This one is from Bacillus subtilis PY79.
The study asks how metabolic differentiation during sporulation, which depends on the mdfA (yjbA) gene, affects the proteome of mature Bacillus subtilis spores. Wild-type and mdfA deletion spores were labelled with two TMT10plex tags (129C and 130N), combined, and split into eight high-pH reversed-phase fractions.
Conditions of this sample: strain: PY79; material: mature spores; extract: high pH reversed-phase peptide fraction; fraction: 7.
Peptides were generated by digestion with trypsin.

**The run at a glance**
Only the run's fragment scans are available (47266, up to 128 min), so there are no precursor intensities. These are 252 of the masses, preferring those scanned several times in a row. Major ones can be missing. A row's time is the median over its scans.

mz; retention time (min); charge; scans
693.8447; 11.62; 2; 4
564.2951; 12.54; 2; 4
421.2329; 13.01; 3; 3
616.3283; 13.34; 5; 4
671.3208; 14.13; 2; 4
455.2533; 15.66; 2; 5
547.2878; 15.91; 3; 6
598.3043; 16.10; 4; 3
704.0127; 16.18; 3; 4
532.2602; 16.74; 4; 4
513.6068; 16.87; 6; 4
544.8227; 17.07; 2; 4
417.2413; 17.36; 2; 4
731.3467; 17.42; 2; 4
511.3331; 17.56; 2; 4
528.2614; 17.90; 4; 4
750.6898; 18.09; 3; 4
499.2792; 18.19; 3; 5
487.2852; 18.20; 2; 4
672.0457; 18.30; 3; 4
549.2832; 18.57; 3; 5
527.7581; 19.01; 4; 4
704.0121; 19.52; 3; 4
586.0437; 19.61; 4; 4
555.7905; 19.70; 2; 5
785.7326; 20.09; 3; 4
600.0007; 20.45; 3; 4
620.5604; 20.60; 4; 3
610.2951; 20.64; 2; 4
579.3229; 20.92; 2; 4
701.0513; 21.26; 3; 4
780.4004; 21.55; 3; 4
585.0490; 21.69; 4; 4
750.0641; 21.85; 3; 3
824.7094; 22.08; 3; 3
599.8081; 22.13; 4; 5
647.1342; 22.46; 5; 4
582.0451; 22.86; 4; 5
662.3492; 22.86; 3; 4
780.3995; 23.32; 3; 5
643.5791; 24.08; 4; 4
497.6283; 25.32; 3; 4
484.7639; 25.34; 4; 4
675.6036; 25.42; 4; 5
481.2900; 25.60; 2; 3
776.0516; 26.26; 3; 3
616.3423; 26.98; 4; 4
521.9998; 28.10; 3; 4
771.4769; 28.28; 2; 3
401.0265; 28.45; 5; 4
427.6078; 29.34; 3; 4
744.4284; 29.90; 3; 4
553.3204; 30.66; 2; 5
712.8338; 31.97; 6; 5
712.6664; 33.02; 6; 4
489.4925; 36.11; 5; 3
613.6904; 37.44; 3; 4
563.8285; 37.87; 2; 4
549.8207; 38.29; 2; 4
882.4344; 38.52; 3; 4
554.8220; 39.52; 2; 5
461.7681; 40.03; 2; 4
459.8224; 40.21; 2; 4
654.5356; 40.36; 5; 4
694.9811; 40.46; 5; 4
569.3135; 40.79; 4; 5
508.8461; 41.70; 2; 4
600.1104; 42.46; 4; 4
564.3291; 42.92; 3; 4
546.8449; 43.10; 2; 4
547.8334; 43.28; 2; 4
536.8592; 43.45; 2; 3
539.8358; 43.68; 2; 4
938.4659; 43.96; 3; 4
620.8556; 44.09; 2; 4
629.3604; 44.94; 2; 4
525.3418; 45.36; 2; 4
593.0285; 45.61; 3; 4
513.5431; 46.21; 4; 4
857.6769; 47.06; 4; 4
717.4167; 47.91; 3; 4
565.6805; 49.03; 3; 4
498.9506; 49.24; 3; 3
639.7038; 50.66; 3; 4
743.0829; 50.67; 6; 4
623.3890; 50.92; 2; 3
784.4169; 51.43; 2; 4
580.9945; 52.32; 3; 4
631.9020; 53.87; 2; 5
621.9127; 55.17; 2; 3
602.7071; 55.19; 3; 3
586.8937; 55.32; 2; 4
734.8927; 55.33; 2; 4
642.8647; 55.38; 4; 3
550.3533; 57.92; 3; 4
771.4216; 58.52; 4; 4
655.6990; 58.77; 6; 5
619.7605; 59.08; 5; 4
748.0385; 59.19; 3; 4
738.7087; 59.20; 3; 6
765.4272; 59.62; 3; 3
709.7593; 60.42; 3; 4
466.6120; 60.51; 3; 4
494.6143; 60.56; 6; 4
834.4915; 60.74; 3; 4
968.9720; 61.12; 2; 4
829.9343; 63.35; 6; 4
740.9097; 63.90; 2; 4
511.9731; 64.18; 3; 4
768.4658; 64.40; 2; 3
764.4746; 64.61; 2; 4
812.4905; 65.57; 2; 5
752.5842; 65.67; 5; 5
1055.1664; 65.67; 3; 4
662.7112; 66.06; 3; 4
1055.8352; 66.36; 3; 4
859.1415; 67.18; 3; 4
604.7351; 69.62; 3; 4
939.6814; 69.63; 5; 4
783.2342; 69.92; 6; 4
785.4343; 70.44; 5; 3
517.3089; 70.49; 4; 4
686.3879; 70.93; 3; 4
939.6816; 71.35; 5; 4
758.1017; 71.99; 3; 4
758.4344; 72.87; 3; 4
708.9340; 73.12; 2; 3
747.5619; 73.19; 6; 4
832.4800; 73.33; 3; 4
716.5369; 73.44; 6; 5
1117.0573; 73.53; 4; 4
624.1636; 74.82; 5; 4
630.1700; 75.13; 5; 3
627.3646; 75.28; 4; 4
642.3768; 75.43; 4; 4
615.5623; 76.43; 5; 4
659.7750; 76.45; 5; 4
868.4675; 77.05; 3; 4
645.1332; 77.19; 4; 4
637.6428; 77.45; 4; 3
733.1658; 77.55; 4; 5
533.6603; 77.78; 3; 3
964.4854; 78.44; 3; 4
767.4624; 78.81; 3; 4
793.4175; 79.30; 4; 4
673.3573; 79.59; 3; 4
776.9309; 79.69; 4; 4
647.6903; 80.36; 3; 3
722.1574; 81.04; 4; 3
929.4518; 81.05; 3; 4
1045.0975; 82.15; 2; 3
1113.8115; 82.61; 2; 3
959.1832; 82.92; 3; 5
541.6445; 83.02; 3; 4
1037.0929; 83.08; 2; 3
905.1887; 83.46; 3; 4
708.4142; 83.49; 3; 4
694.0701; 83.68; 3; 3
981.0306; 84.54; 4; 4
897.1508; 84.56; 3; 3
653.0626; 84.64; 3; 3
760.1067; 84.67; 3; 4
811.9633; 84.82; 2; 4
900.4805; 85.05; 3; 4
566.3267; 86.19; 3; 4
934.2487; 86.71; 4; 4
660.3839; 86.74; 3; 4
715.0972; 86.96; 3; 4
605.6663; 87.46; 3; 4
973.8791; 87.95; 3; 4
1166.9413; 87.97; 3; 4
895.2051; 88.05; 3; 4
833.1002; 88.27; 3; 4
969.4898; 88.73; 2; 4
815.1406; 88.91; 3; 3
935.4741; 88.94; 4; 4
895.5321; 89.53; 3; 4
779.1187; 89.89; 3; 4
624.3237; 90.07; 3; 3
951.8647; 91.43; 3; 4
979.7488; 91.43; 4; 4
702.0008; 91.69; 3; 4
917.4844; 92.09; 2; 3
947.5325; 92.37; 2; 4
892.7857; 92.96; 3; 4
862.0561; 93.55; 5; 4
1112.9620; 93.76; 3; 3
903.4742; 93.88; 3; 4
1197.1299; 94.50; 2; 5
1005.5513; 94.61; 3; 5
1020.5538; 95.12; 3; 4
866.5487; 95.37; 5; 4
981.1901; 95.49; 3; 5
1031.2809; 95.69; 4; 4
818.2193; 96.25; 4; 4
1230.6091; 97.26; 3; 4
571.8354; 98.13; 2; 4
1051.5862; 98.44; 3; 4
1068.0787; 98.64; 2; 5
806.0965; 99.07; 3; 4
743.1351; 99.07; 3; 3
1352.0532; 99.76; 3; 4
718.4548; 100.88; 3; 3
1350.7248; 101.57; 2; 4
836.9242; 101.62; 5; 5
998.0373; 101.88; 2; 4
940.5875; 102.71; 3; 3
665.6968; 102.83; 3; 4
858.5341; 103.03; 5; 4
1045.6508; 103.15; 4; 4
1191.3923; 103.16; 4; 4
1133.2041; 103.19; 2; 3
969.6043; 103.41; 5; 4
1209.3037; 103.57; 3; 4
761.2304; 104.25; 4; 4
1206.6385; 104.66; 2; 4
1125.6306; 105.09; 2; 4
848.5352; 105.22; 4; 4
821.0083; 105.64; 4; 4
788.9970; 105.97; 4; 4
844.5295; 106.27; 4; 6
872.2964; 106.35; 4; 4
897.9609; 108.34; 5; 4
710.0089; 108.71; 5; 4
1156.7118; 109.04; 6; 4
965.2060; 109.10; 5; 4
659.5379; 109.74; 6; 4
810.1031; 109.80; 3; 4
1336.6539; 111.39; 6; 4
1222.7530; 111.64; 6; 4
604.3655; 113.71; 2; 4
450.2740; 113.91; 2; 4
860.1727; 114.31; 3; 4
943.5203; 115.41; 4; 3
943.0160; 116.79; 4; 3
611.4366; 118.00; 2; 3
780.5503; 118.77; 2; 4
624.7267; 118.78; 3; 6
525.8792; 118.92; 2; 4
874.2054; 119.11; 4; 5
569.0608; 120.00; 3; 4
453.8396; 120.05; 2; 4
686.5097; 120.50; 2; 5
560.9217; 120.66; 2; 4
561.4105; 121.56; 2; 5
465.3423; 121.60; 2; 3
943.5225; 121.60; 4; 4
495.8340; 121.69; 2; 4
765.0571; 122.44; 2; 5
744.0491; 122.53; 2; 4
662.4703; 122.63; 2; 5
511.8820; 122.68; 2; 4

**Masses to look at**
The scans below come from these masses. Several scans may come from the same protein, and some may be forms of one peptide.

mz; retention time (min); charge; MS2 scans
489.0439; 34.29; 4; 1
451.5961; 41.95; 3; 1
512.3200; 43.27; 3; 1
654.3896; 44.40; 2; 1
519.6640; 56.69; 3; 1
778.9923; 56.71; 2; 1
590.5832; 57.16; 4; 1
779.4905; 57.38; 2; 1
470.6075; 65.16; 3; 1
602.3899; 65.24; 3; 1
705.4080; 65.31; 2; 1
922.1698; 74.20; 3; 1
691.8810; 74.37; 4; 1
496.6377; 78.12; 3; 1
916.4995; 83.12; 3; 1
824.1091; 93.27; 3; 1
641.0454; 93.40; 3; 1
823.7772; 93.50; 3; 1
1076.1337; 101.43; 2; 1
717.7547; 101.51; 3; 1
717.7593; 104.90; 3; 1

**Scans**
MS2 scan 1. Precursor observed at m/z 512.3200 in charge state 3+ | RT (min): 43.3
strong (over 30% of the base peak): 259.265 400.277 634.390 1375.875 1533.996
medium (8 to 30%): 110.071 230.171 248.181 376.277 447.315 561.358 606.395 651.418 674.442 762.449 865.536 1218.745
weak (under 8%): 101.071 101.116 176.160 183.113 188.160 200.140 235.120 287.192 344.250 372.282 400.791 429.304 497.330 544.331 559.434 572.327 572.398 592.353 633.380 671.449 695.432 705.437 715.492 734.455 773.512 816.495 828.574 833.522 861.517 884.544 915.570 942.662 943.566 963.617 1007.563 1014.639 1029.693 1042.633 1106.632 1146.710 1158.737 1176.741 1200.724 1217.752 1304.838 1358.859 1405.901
Peak labels: y1 376.277; y2 447.315; y3 561.358; y4 674.442; y5 773.512; b1 287.192; b2 400.277; b3 497.330; b4 634.390; b5 762.449; b6 861.517; y2-H2O 429.304; y3-NH3 544.331; y6-NH3 884.544; a2 372.282; a4 606.395; a5 734.455; a6 833.522; imm Q 101.071; imm H 110.071; cleaved tag 230.171
Candidates, best first: {"(+229.16)-GIPHQVLNAK(+229.16)": 0.99}
Protein: Protein translocase subunit SecA (secA, P28366)

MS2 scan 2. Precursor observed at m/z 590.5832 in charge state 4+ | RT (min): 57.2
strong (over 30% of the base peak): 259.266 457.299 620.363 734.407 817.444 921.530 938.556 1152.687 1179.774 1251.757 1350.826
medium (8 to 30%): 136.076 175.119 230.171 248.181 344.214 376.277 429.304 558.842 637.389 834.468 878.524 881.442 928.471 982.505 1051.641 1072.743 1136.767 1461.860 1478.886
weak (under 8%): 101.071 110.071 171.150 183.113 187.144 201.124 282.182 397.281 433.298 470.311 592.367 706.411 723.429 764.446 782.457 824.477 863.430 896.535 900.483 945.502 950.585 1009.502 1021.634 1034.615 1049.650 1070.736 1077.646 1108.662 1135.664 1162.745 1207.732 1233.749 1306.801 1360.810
Peak labels: y1 175.119; y4 470.311; y8 938.556; y9 1051.641; y10 1152.687; y11 1251.757; y12 1350.826; y13 1478.886; b1 344.214; b2 457.299; b3 620.363; b4 734.407; b5 881.442; b6 1009.502; y6-NH3 723.429; y7-NH3 824.477; y8-NH3 921.530; y9-NH3 1034.615; y10-NH3 1135.664; y11-H2O 1233.749; y13-NH3 1461.860; b5-CH4SO 817.444; b5-H2O 863.430; b6-CH4SO 945.502; a2 429.304; a3 592.367; a4 706.411; int. VT-H2O 183.113; int. VT 201.124; imm Q 101.071; imm Y 136.076; cleaved tag 230.171
Candidates, best first: {"(+229.16)-NIYNM(+15.99)QVVTIPTNRPVVR": 0.99}
Protein: Protein translocase subunit SecA (secA, P28366)

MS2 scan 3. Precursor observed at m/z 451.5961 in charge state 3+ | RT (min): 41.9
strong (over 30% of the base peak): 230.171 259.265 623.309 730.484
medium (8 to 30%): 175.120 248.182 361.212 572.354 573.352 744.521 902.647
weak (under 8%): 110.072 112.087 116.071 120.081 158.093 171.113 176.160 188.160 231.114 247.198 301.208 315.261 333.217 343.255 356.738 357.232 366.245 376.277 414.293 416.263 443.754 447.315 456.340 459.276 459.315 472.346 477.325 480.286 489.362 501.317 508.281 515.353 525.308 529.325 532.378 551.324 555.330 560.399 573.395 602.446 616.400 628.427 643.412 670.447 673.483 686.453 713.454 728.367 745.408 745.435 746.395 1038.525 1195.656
Peak labels: y1 175.120; y2 532.378; y4 730.484; b1 361.212; b2 508.281; b3 623.309; y1-NH3 158.093; y2-NH3 515.353; y3-NH3 616.400; y4-NH3 713.454; y4-H2O++ 356.738; y4-NH3++ 357.232; a1 333.217; a2 480.286; imm R-NH3 112.087; imm F 120.081; cleaved tag 230.171
Candidates, best first: {"(+229.16)-MFDPTK(+229.16)R": 0.98}
Protein: Protein translocase subunit SecA (secA, P28366)

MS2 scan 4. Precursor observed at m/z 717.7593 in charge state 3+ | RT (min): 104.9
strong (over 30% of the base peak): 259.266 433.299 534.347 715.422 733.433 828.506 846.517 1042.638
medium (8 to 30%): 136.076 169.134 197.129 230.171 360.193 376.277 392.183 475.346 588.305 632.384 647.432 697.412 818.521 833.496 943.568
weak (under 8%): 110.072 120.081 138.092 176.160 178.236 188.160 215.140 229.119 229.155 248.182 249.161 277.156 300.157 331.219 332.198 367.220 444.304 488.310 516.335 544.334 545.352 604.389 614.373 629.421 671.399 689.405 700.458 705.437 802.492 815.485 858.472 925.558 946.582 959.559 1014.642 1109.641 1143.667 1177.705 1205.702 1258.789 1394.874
Peak labels: y1 376.277; y2 433.299; y3 534.347; y4 647.432; y6 833.496; y7 946.582; y8 1109.641; b1 331.219; b2 444.304; b3 545.352; b4 632.384; b5 733.433; b6 846.517; b7 943.568; b8 1042.638; b9 1205.702; y3-H2O 516.335; y4-H2O 629.421; y5-H2O 700.458; y6-H2O 815.485; b4-H2O 614.373; b5-H2O 715.422; b6-H2O 828.506; b7-H2O 925.558; a4 604.389; a5 705.437; a6 818.521; a8 1014.642; a9 1177.705; int. PV-CO 169.134; int. PV 197.129; int. LT 215.140; int. LN(+0.98) 229.119; int. YL-CO 249.161; int. YL 277.156; int. LN(+0.98)A 300.157; int. PVY 360.193; int. YLN(+0.98) 392.183; int. PVYLN(+0.98) 588.305; imm Y 136.076; cleaved tag 230.171
Candidates, best first: {"(+229.16)-TLTSTLPVYLN(+0.98)ALTGK(+229.16)": 0.99}
Protein: Protein translocase subunit SecA (secA, P28366)

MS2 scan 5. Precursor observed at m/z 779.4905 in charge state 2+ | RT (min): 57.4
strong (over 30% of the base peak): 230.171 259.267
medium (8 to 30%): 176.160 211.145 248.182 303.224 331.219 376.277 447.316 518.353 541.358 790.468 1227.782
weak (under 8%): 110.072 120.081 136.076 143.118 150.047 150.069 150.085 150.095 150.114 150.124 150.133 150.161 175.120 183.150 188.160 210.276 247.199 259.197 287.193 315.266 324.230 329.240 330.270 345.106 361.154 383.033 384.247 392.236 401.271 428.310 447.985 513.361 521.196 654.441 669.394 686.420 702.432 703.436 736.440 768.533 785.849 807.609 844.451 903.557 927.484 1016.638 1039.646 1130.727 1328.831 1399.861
Peak labels: y1 376.277; y2 447.316; y3 518.353; y5 703.436; y6 790.468; y7 903.557; y8 1016.638; b1 331.219; b3 541.358; b4 654.441; b8 1039.646; a1 303.224; a3 513.361; int. PLI 324.230; cleaved tag 230.171
Candidates, best first: {"(+229.16)-TPLIISGQAAK(+229.16) isolated at M+1": 0.99}
Protein: Protein translocase subunit SecA (secA, P28366)

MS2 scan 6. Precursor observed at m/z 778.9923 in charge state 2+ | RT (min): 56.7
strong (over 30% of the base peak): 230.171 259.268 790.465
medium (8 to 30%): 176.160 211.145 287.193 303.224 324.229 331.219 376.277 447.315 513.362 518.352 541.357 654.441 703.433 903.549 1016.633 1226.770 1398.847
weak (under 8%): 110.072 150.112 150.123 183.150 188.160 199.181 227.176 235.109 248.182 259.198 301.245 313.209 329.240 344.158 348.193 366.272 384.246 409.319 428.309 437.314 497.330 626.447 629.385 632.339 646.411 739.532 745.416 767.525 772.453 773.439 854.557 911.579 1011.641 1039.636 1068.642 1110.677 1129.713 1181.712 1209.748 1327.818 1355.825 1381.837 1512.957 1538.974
Peak labels: y1 376.277; y2 447.315; y3 518.352; y4 646.411; y5 703.433; y6 790.465; y7 903.549; y8 1016.633; y9 1129.713; y10 1226.770; b1 331.219; b3 541.357; b4 654.441; b5 767.525; b6 854.557; b7 911.579; b8 1039.636; b9 1110.677; b10 1181.712; y4-NH3 629.385; y6-H2O 772.453; y6-NH3 773.439; y10-NH3 1209.748; a1 303.224; a3 513.362; a4 626.447; a5 739.532; a8 1011.641; int. PL-CO 183.150; int. LI-CO 199.181; int. PL 211.145; int. LI 227.176; int. PLI 324.229; int. SGQA 344.158; int. PLII 437.314; cleaved tag 230.171
Candidates, best first: {"(+229.16)-TPLIISGQAAK(+229.16)": 0.99}
Protein: Protein translocase subunit SecA (secA, P28366)

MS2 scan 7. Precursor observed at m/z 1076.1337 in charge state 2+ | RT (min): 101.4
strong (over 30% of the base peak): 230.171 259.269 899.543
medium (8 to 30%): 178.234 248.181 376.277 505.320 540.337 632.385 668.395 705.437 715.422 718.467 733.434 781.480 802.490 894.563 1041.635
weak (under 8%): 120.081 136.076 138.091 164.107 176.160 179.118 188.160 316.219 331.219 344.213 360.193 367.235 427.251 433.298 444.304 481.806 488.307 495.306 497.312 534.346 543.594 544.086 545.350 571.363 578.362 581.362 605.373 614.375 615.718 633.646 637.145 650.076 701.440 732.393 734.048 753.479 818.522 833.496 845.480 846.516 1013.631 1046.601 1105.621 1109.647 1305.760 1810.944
The same neutral mass as scan 4, at another charge, but 3 min earlier. Shared peaks include that scan's b4, b5, b6, y1, y2, y3, y6 and y8.
Peak labels: y1 376.277; y2 433.298; y3 534.346; y5 718.467; y6 833.496; y8 1109.647; y10 1305.760; b1 331.219; b2 444.304; b3 545.350; b4 632.385; b5 733.434; b6 846.516; y5-NH3 701.440; y14-H2O++ 845.480; b4-H2O 614.375; b5-H2O 715.422; a5 705.437; a6 818.522; int. PVY 360.193; imm Y 136.076; cleaved tag 230.171
Candidates, best first: {"(+229.16)-TLTSTLPVYLN(+0.98)ALTGK(+229.16)": 0.99}
Protein: Protein translocase subunit SecA (secA, P28366)

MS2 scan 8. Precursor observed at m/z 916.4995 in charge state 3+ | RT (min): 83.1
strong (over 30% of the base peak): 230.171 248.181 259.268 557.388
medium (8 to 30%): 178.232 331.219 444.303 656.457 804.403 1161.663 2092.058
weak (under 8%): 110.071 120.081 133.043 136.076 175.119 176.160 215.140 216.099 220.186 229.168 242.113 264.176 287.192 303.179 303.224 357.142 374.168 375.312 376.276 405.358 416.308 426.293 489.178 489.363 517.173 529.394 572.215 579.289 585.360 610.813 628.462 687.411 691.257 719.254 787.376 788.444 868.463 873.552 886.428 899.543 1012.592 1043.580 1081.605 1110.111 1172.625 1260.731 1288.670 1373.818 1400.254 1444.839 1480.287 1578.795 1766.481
Peak labels: y1 175.119; y3 303.179; y5 579.289; y7 804.403; y8 1161.663; y9 1260.731; y10 1373.818; y10++ 687.411; y12++ 788.444; y13++ 868.463; y17 2092.058; b1 331.219; b2 444.303; b3 557.388; b4 656.457; b8 1012.592; b9 1172.625; y7-NH3 787.376; b2-H2O 426.293; a1 303.224; a2 416.308; a3 529.394; a4 628.462; int. PGS 242.113; int. PGSD 357.142; int. PGSDC(+57.02) 517.173; imm F 120.081; imm C(cam) 133.043; cleaved tag 230.171
Candidates, best first: {"(+229.16)-TLLVPGSDC(+57.02)MALVK(+229.16)PQFEAGR": 0.90}
Protein: Putative rRNA methyltransferase YqxC (yqxC, P19672)

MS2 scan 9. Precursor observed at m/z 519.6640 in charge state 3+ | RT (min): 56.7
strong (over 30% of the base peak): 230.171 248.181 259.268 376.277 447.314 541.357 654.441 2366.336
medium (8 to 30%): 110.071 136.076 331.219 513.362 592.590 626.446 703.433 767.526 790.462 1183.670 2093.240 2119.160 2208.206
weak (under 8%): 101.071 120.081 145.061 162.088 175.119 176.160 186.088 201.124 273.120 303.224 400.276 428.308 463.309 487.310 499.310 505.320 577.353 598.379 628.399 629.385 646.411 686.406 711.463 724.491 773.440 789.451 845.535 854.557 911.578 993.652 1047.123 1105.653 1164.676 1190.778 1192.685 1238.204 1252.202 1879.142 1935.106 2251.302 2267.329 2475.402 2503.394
Same neutral mass as scan 6, at another charge and at about the same time. Recurring here: that scan's b5, b6, b7, y1, y2, y4, y5 and y6.
Peak labels: y1 376.277; y2 447.314; y4 646.411; y5 703.433; y6 790.462; b1 331.219; b3 541.357; b4 654.441; b5 767.526; b6 854.557; b7 911.578; y4-H2O 628.399; y4-NH3 629.385; y5-NH3 686.406; y6-NH3 773.440; b10-NH3 1164.676; a1 303.224; a2 400.276; a3 513.362; a4 626.446; int. SG 145.061; int. GQ 186.088; int. IS 201.124; int. SGQ 273.120; imm Q 101.071; cleaved tag 230.171
Candidates, best first: {"(+229.16)-TPLIISGQAAK(+229.16)": 0.99}
Protein: Protein translocase subunit SecA (secA, P28366)

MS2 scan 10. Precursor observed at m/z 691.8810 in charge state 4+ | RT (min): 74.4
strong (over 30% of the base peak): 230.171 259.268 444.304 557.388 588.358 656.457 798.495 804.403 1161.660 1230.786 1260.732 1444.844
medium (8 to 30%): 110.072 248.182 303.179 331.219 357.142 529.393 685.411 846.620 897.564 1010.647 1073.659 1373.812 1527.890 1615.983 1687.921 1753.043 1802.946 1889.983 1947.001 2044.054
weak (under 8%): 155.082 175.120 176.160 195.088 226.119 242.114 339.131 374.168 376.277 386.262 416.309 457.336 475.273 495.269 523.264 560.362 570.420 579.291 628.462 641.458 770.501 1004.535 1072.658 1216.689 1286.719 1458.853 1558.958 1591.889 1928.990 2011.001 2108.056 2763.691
Peak labels: y1 175.120; y3 303.179; y5 579.291; y7 804.403; y8 1161.660; y9 1260.732; y10 1373.812; y11 1444.844; y12 1591.889; y16 2011.001; y17 2108.056; b1 331.219; b2 444.304; b3 557.388; b4 656.457; b7 897.564; y12-CH4SO 1527.890; y13-CH4SO 1687.921; y14-CH4SO 1802.946; y15-CH4SO 1889.983; y16-CH4SO 1947.001; y17-CH4SO 2044.054; a2 416.309; a3 529.393; a4 628.462; int. PG 155.082; int. PQ 226.119; int. PGS 242.114; int. PGSD 357.142; int. VK(+229.16) 457.336; int. LVK(+229.16) 570.420; int. ALVK(+229.16) 641.458; cleaved tag 230.171
Candidates, best first: {"(+229.16)-TLLVPGSDC(+57.02)M(+15.99)ALVK(+229.16)PQFEAGR isolated at M+1": 0.98}
Protein: Putative rRNA methyltransferase YqxC (yqxC, P19672)

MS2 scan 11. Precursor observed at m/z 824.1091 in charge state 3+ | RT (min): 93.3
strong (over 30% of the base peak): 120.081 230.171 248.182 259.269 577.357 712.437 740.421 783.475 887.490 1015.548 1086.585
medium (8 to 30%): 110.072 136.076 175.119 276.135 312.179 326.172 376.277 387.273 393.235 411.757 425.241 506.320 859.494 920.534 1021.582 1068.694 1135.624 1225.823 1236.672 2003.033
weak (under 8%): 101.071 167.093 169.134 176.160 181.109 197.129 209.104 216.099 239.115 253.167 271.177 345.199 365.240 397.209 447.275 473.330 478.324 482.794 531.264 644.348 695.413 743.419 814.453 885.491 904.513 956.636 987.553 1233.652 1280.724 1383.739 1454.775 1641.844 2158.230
Peak labels: y1 175.119; y3 387.273; y6 712.437; y7 783.475; y8 920.534; y9 1021.582; y10 1135.624; y11 1236.672; y12 1383.739; y13 1454.775; b1 393.235; b2 506.320; b3 577.357; b4 740.421; b5 887.490; b6 1015.548; b7 1086.585; b8 1233.652; y2-NH3 271.177; y6-NH3 695.413; a1 365.240; a2 478.324; a5 859.494; a6 987.553; int. PV-CO 169.134; int. HA-CO 181.109; int. PV 197.129; int. HA 209.104; int. TN 216.099; int. TH 239.115; int. FQ 276.135; int. PVE 326.172; int. APVE 397.209; int. PVEV 425.241; imm Q 101.071; imm H 110.072; imm F 120.081; imm Y 136.076; cleaved tag 230.171
Candidates, best first: {"(+229.16)-YIAYFQAFTNTHAPVEVLR isolated at M+1": 0.99}
Protein: Uncharacterized protein YtqA (ytqA, O35008)

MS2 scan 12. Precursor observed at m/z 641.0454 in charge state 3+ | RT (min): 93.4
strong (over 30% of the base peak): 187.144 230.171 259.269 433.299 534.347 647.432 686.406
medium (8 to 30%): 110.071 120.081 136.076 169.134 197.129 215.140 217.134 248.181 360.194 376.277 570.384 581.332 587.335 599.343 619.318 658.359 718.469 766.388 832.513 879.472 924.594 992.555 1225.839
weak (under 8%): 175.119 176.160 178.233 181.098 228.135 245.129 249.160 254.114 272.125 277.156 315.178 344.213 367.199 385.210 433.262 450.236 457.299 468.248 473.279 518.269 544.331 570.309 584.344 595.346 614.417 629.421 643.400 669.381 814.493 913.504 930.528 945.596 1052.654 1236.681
Against scan 7, this peptide measures about 230.14 Da lighter. The peaks in common include that scan's y1, y2, y3 and y5.
Peak labels: y1 376.277; y2 433.299; y3 534.347; y4 647.432; y5 718.469; y6 832.513; y7 945.596; b2 215.140; y4-H2O 629.421; b2-H2O 197.129; b4-H2O 385.210; b6-H2O 599.343; a2 187.144; int. PVY 360.194; int. LPVY 473.279; int. PVYLNA 658.359; imm Y 136.076; cleaved tag 230.171
Candidates, best first: {"TLTSTLPVYLNALTGK(+229.16)": 0.99}
Protein: Protein translocase subunit SecA (secA, P28366)

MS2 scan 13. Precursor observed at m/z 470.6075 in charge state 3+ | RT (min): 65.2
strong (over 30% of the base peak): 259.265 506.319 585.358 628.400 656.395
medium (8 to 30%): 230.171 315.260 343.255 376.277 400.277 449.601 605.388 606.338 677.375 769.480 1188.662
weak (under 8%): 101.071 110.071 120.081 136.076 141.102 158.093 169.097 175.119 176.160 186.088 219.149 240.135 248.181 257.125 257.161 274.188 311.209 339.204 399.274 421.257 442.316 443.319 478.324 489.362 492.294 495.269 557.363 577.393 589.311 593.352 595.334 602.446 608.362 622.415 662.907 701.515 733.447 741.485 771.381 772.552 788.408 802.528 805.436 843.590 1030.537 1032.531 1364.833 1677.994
Peak labels: y1 175.119; y2 274.188; y3 421.257; y4 492.294; y5 606.338; y6 677.375; y7 805.436; b1 343.255; b2 506.319; b3 605.388; b4 733.447; y1-NH3 158.093; y2-NH3 257.161; y5-NH3 589.311; y7-NH3 788.408; a1 315.260; a2 478.324; a3 577.393; int. ANA 257.125; imm Q 101.071; imm F 120.081; imm Y 136.076; cleaved tag 230.171
Candidates, best first: {"(+229.16)-LYVQANAFVR": 0.99}
Protein: Protein translocase subunit SecA (secA, P28366)

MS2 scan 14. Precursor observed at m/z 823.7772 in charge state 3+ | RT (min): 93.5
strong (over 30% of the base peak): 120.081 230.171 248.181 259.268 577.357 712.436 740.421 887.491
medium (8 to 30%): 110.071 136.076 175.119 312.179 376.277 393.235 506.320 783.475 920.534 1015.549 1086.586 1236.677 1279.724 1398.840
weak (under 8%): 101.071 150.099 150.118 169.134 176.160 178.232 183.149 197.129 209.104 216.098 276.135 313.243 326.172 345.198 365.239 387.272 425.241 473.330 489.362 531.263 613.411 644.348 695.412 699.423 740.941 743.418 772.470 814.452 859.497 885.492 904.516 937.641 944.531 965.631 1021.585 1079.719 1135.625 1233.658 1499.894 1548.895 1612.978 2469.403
Peak labels: y1 175.119; y3 387.272; y6 712.436; y7 783.475; y8 920.534; y9 1021.585; y10 1135.625; y11 1236.677; b1 393.235; b2 506.320; b3 577.357; b4 740.421; b5 887.491; b6 1015.549; b7 1086.586; b8 1233.658; y6-NH3 695.412; a1 365.239; a5 859.497; int. PV-CO 169.134; int. PV 197.129; int. HA 209.104; int. TN 216.098; int. FQ 276.135; int. PVE 326.172; int. PVEV 425.241; imm Q 101.071; imm H 110.071; imm F 120.081; imm Y 136.076; cleaved tag 230.171
Candidates, best first: {"(+229.16)-YIAYFQAFTNTHAPVEVLR": 0.99}
Protein: Uncharacterized protein YtqA (ytqA, O35008)

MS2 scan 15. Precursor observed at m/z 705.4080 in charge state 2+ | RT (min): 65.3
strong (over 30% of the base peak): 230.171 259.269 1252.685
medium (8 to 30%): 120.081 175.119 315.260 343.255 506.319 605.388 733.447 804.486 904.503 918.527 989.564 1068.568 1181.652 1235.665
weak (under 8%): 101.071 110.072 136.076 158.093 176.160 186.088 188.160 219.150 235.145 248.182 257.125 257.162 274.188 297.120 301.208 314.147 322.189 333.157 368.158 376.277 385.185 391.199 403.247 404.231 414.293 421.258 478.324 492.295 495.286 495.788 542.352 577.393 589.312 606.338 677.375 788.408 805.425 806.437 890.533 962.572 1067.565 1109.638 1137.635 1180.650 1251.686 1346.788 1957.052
The same neutral mass as scan 13, in a different charge state and at about the same time. Shared peaks include that scan's b3, b4, y1, y2, y3, y4, y5 and y6.
Peak labels: y1 175.119; y2 274.188; y3 421.258; y4 492.295; y5 606.338; y6 677.375; y8 904.503; y9 1067.565; b1 343.255; b2 506.319; b3 605.388; b4 733.447; b5 804.486; b6 918.527; b7 989.564; y1-NH3 158.093; y2-NH3 257.162; y3-H2O 403.247; y3-NH3 404.231; y5-NH3 589.312; y7-NH3 788.408; a1 315.260; a2 478.324; a3 577.393; a6 890.533; int. ANA 257.125; int. QAN 314.147; int. NAF 333.157; int. QANA 385.185; int. YVQ 391.199; imm Q 101.071; imm F 120.081; imm Y 136.076; cleaved tag 230.171
Candidates, best first: {"(+229.16)-LYVQANAFVR": 0.99}
Protein: Protein translocase subunit SecA (secA, P28366)

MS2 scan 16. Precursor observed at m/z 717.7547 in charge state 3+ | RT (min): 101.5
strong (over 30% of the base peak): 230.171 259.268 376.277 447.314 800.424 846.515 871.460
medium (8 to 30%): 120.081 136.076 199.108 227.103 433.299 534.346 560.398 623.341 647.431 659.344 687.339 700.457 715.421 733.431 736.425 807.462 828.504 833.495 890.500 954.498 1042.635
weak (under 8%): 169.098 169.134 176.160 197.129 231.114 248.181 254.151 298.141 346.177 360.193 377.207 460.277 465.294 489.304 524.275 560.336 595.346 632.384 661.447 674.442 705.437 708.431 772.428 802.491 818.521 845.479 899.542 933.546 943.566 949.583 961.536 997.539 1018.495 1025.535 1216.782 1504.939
Same neutral mass as scan 7, at another charge and at about the same time. The peaks in common include scan 7's b4, b5, b6, y1, y2, y3 and y6.
Peak labels: y1 376.277; y2 433.299; y3 534.346; y4 647.431; y6 833.495; b4 632.384; b5 733.431; b6 846.515; b7 943.566; b8 1042.635; y5-H2O 700.457; y14-H2O++ 845.479; b5-H2O 715.421; b6-H2O 828.504; a5 705.437; a6 818.521; int. PVY 360.193; int. PVYLN(+0.98)A 659.344; imm Y 136.076; cleaved tag 230.171
Candidates, best first: {"(+229.16)-TLTSTLPVYLN(+0.98)ALTGK(+229.16)": 0.90}
Protein: Protein translocase subunit SecA (secA, P28366)

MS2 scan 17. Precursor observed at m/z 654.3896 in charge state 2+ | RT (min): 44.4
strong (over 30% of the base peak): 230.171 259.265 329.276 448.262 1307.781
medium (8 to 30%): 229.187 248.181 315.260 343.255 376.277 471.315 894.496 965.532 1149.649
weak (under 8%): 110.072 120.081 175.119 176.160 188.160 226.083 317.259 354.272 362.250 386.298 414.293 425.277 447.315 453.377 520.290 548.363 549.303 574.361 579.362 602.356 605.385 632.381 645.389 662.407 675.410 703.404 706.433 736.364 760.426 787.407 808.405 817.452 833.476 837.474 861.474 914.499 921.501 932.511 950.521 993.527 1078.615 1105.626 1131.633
Peak labels: y1 376.277; y2 447.315; y3 548.363; y4 605.385; y5 706.433; y6 837.474; y7 894.496; y8 965.532; b1 343.255; b2 414.293; b3 471.315; b4 602.356; b5 703.404; b6 760.426; b7 861.474; b8 932.511; b8-H2O 914.499; a1 315.260; a2 386.298; a4 574.361; a5 675.410; a7 833.476; parent-H2O++ 645.389; parent 1307.781; cleaved tag 230.171
Candidates, best first: {"(+229.16)-LAGMTGTAK(+229.16)": 0.99}
Protein: Protein translocase subunit SecA (secA, P28366)

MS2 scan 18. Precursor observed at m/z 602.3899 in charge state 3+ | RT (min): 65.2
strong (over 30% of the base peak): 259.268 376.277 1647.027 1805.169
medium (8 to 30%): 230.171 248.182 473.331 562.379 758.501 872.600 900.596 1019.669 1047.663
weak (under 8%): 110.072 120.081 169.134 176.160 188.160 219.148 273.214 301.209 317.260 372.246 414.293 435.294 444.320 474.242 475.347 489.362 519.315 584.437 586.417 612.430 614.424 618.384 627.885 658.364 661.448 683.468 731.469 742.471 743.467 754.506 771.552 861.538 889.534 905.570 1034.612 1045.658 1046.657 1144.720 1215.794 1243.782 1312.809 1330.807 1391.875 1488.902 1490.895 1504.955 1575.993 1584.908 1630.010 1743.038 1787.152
Peak labels: y1 376.277; y2 475.347; y3 562.379; y4 661.448; y5 758.501; y6 905.570; y7 1034.612; y8 1391.875; y9 1504.955; b1 301.209; b2 414.293; b3 771.552; b4 900.596; b5 1047.663; b6 1144.720; b7 1243.782; b8-H2O 1312.809; a1 273.214; a4 872.600; a5 1019.669; a7 1215.794; parent 1805.169; imm F 120.081; cleaved tag 230.171
Candidates, best first: {"(+229.16)-ALK(+229.16)EFPVSVK(+229.16)": 0.99}
Protein: Putative rRNA methyltransferase YqxC (yqxC, P19672)

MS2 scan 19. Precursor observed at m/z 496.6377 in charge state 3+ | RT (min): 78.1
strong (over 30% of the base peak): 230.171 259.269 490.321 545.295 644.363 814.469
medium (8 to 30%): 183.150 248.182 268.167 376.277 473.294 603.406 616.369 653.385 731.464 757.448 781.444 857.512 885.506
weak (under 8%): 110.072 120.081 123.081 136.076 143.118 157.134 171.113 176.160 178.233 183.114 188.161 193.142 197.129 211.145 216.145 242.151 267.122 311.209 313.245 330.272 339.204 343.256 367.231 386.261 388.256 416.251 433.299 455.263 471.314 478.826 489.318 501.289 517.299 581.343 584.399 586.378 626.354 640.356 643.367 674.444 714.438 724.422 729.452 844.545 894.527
Peak labels: y1 376.277; y2 490.321; y3 603.406; y4 674.444; y5 731.464; y6 844.545; b1 416.251; b2 545.295; b3 644.363; b4 757.448; b5 814.469; b6 885.506; y2-NH3 473.294; y3-NH3 586.378; y5-NH3 714.438; b3-H2O 626.354; a1 388.256; a2 517.299; a3 616.369; a4 729.452; a6 857.512; int. LG-CO 143.118; int. LG 171.113; int. LGA 242.151; cleaved tag 230.171
Candidates, best first: {"(+229.16)-WEVLGAINK(+229.16)": 0.99}
Protein: Uncharacterized protein YtqA (ytqA, O35008)

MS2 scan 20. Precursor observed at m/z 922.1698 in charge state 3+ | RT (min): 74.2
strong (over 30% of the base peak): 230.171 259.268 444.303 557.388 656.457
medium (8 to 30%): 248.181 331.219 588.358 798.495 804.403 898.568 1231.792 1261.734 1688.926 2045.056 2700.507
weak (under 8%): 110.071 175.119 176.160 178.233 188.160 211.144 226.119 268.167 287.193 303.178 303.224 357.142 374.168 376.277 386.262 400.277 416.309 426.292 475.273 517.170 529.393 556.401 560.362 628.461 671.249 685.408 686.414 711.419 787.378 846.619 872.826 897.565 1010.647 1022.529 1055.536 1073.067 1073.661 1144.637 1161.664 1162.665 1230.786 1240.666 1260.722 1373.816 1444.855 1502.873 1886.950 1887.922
Peak labels: y1 175.119; y3 303.178; y7 804.403; y8 1161.664; y9 1260.722; y10 1373.816; y11 1444.855; b1 331.219; b2 444.303; b3 557.388; b4 656.457; b7 897.565; y7-NH3 787.378; y8-NH3 1144.637; b2-H2O 426.292; a1 303.224; a2 416.309; a3 529.393; a4 628.461; int. PGSD 357.142; int. PGSDC(+57.02) 517.170; cleaved tag 230.171; b7 13C 898.568; y8 13C 1162.665; y9 13C 1261.734
Candidates, best first: {"(+229.16)-TLLVPGSDC(+57.02)M(+15.99)ALVK(+229.16)PQFEAGR isolated at M+1": 0.98}
Protein: Putative rRNA methyltransferase YqxC (yqxC, P19672)

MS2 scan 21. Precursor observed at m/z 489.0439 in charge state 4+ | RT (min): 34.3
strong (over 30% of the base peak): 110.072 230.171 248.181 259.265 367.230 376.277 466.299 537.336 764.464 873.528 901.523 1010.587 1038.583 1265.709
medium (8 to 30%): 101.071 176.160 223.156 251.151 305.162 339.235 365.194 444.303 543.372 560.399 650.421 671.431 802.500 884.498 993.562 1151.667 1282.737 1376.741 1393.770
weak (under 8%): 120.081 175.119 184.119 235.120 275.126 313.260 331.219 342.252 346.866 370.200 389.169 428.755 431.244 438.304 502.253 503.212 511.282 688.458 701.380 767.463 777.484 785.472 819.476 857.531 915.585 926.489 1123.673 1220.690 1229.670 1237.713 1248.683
Peak labels: y1 376.277; y3 560.399; y4 688.458; y5 802.500; y6 915.585; b1 367.230; b1++ 184.119; b2 466.299; b3 537.336; b4 650.421; b5 764.464; b6 901.523; b7 1038.583; b7+++ 346.866; b8 1151.667; b9 1265.709; b10 1393.770; y3-NH3 543.372; y4-NH3 671.431; y5-NH3 785.472; b6-NH3 884.498; b7-NH3++ 511.282; b9-NH3 1248.683; b10-NH3 1376.741; a1 339.235; a2 438.304; a6 873.528; a7 1010.587; a8 1123.673; a9 1237.713; int. HI-CO 223.156; int. HI 251.151; int. HH 275.126; int. LNH 365.194; int. NHH 389.169; int. LNHH 502.253; imm Q 101.071; imm H 110.072; cleaved tag 230.171
Candidates, best first: {"(+229.16)-HVALNHHINQALK(+229.16)": 0.99}
Protein: Protein translocase subunit SecA (secA, P28366)

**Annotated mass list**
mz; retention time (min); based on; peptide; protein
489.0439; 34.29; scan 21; (+229.16)-HVALNHHINQALK(+229.16); secA
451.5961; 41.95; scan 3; (+229.16)-MFDPTK(+229.16)R; secA
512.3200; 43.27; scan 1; (+229.16)-GIPHQVLNAK(+229.16); secA
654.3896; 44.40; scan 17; (+229.16)-LAGMTGTAK(+229.16); secA
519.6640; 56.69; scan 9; (+229.16)-TPLIISGQAAK(+229.16); secA
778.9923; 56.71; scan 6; (+229.16)-TPLIISGQAAK(+229.16); secA
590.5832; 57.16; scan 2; (+229.16)-NIYNM(+15.99)QVVTIPTNRPVVR; secA
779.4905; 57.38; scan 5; (+229.16)-TPLIISGQAAK(+229.16) isolated at M+1; secA
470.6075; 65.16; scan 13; (+229.16)-LYVQANAFVR; secA
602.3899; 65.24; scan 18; (+229.16)-ALK(+229.16)EFPVSVK(+229.16); yqxC
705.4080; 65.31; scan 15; (+229.16)-LYVQANAFVR; secA
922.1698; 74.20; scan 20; (+229.16)-TLLVPGSDC(+57.02)M(+15.99)ALVK(+229.16)PQFEAGR isolated at M+1; yqxC
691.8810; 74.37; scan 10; (+229.16)-TLLVPGSDC(+57.02)M(+15.99)ALVK(+229.16)PQFEAGR isolated at M+1; yqxC
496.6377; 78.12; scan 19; (+229.16)-WEVLGAINK(+229.16); ytqA
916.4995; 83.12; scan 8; (+229.16)-TLLVPGSDC(+57.02)MALVK(+229.16)PQFEAGR; yqxC
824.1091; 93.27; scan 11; (+229.16)-YIAYFQAFTNTHAPVEVLR isolated at M+1; ytqA
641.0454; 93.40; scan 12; TLTSTLPVYLNALTGK(+229.16); secA
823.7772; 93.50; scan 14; (+229.16)-YIAYFQAFTNTHAPVEVLR; ytqA
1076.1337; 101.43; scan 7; (+229.16)-TLTSTLPVYLN(+0.98)ALTGK(+229.16); secA
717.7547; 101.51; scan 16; (+229.16)-TLTSTLPVYLN(+0.98)ALTGK(+229.16); secA
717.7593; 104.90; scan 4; (+229.16)-TLTSTLPVYLN(+0.98)ALTGK(+229.16); secA

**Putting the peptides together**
- Scans 1, 2, 3, 4, 5, 6, 7, 9, 12, 13, 15, 16, 17 and 21: 8 peptides of Protein translocase subunit SecA (secA, P28366). These scans cover residues 8-14, 107-122, 219-229, 233-242, 283-295, 367-375, 383-400 and 453-462 of its 841 residues.
- Scans 8, 10, 18 and 20: 2 peptides of Putative rRNA methyltransferase YqxC (yqxC, P19672). These scans cover residues 73-82 and 170-190 of its 281 residues.
- Scans 11, 14 and 19: 2 peptides of Uncharacterized protein YtqA (ytqA, O35008). These scans cover residues 93-111 and 292-300 of its 322 residues.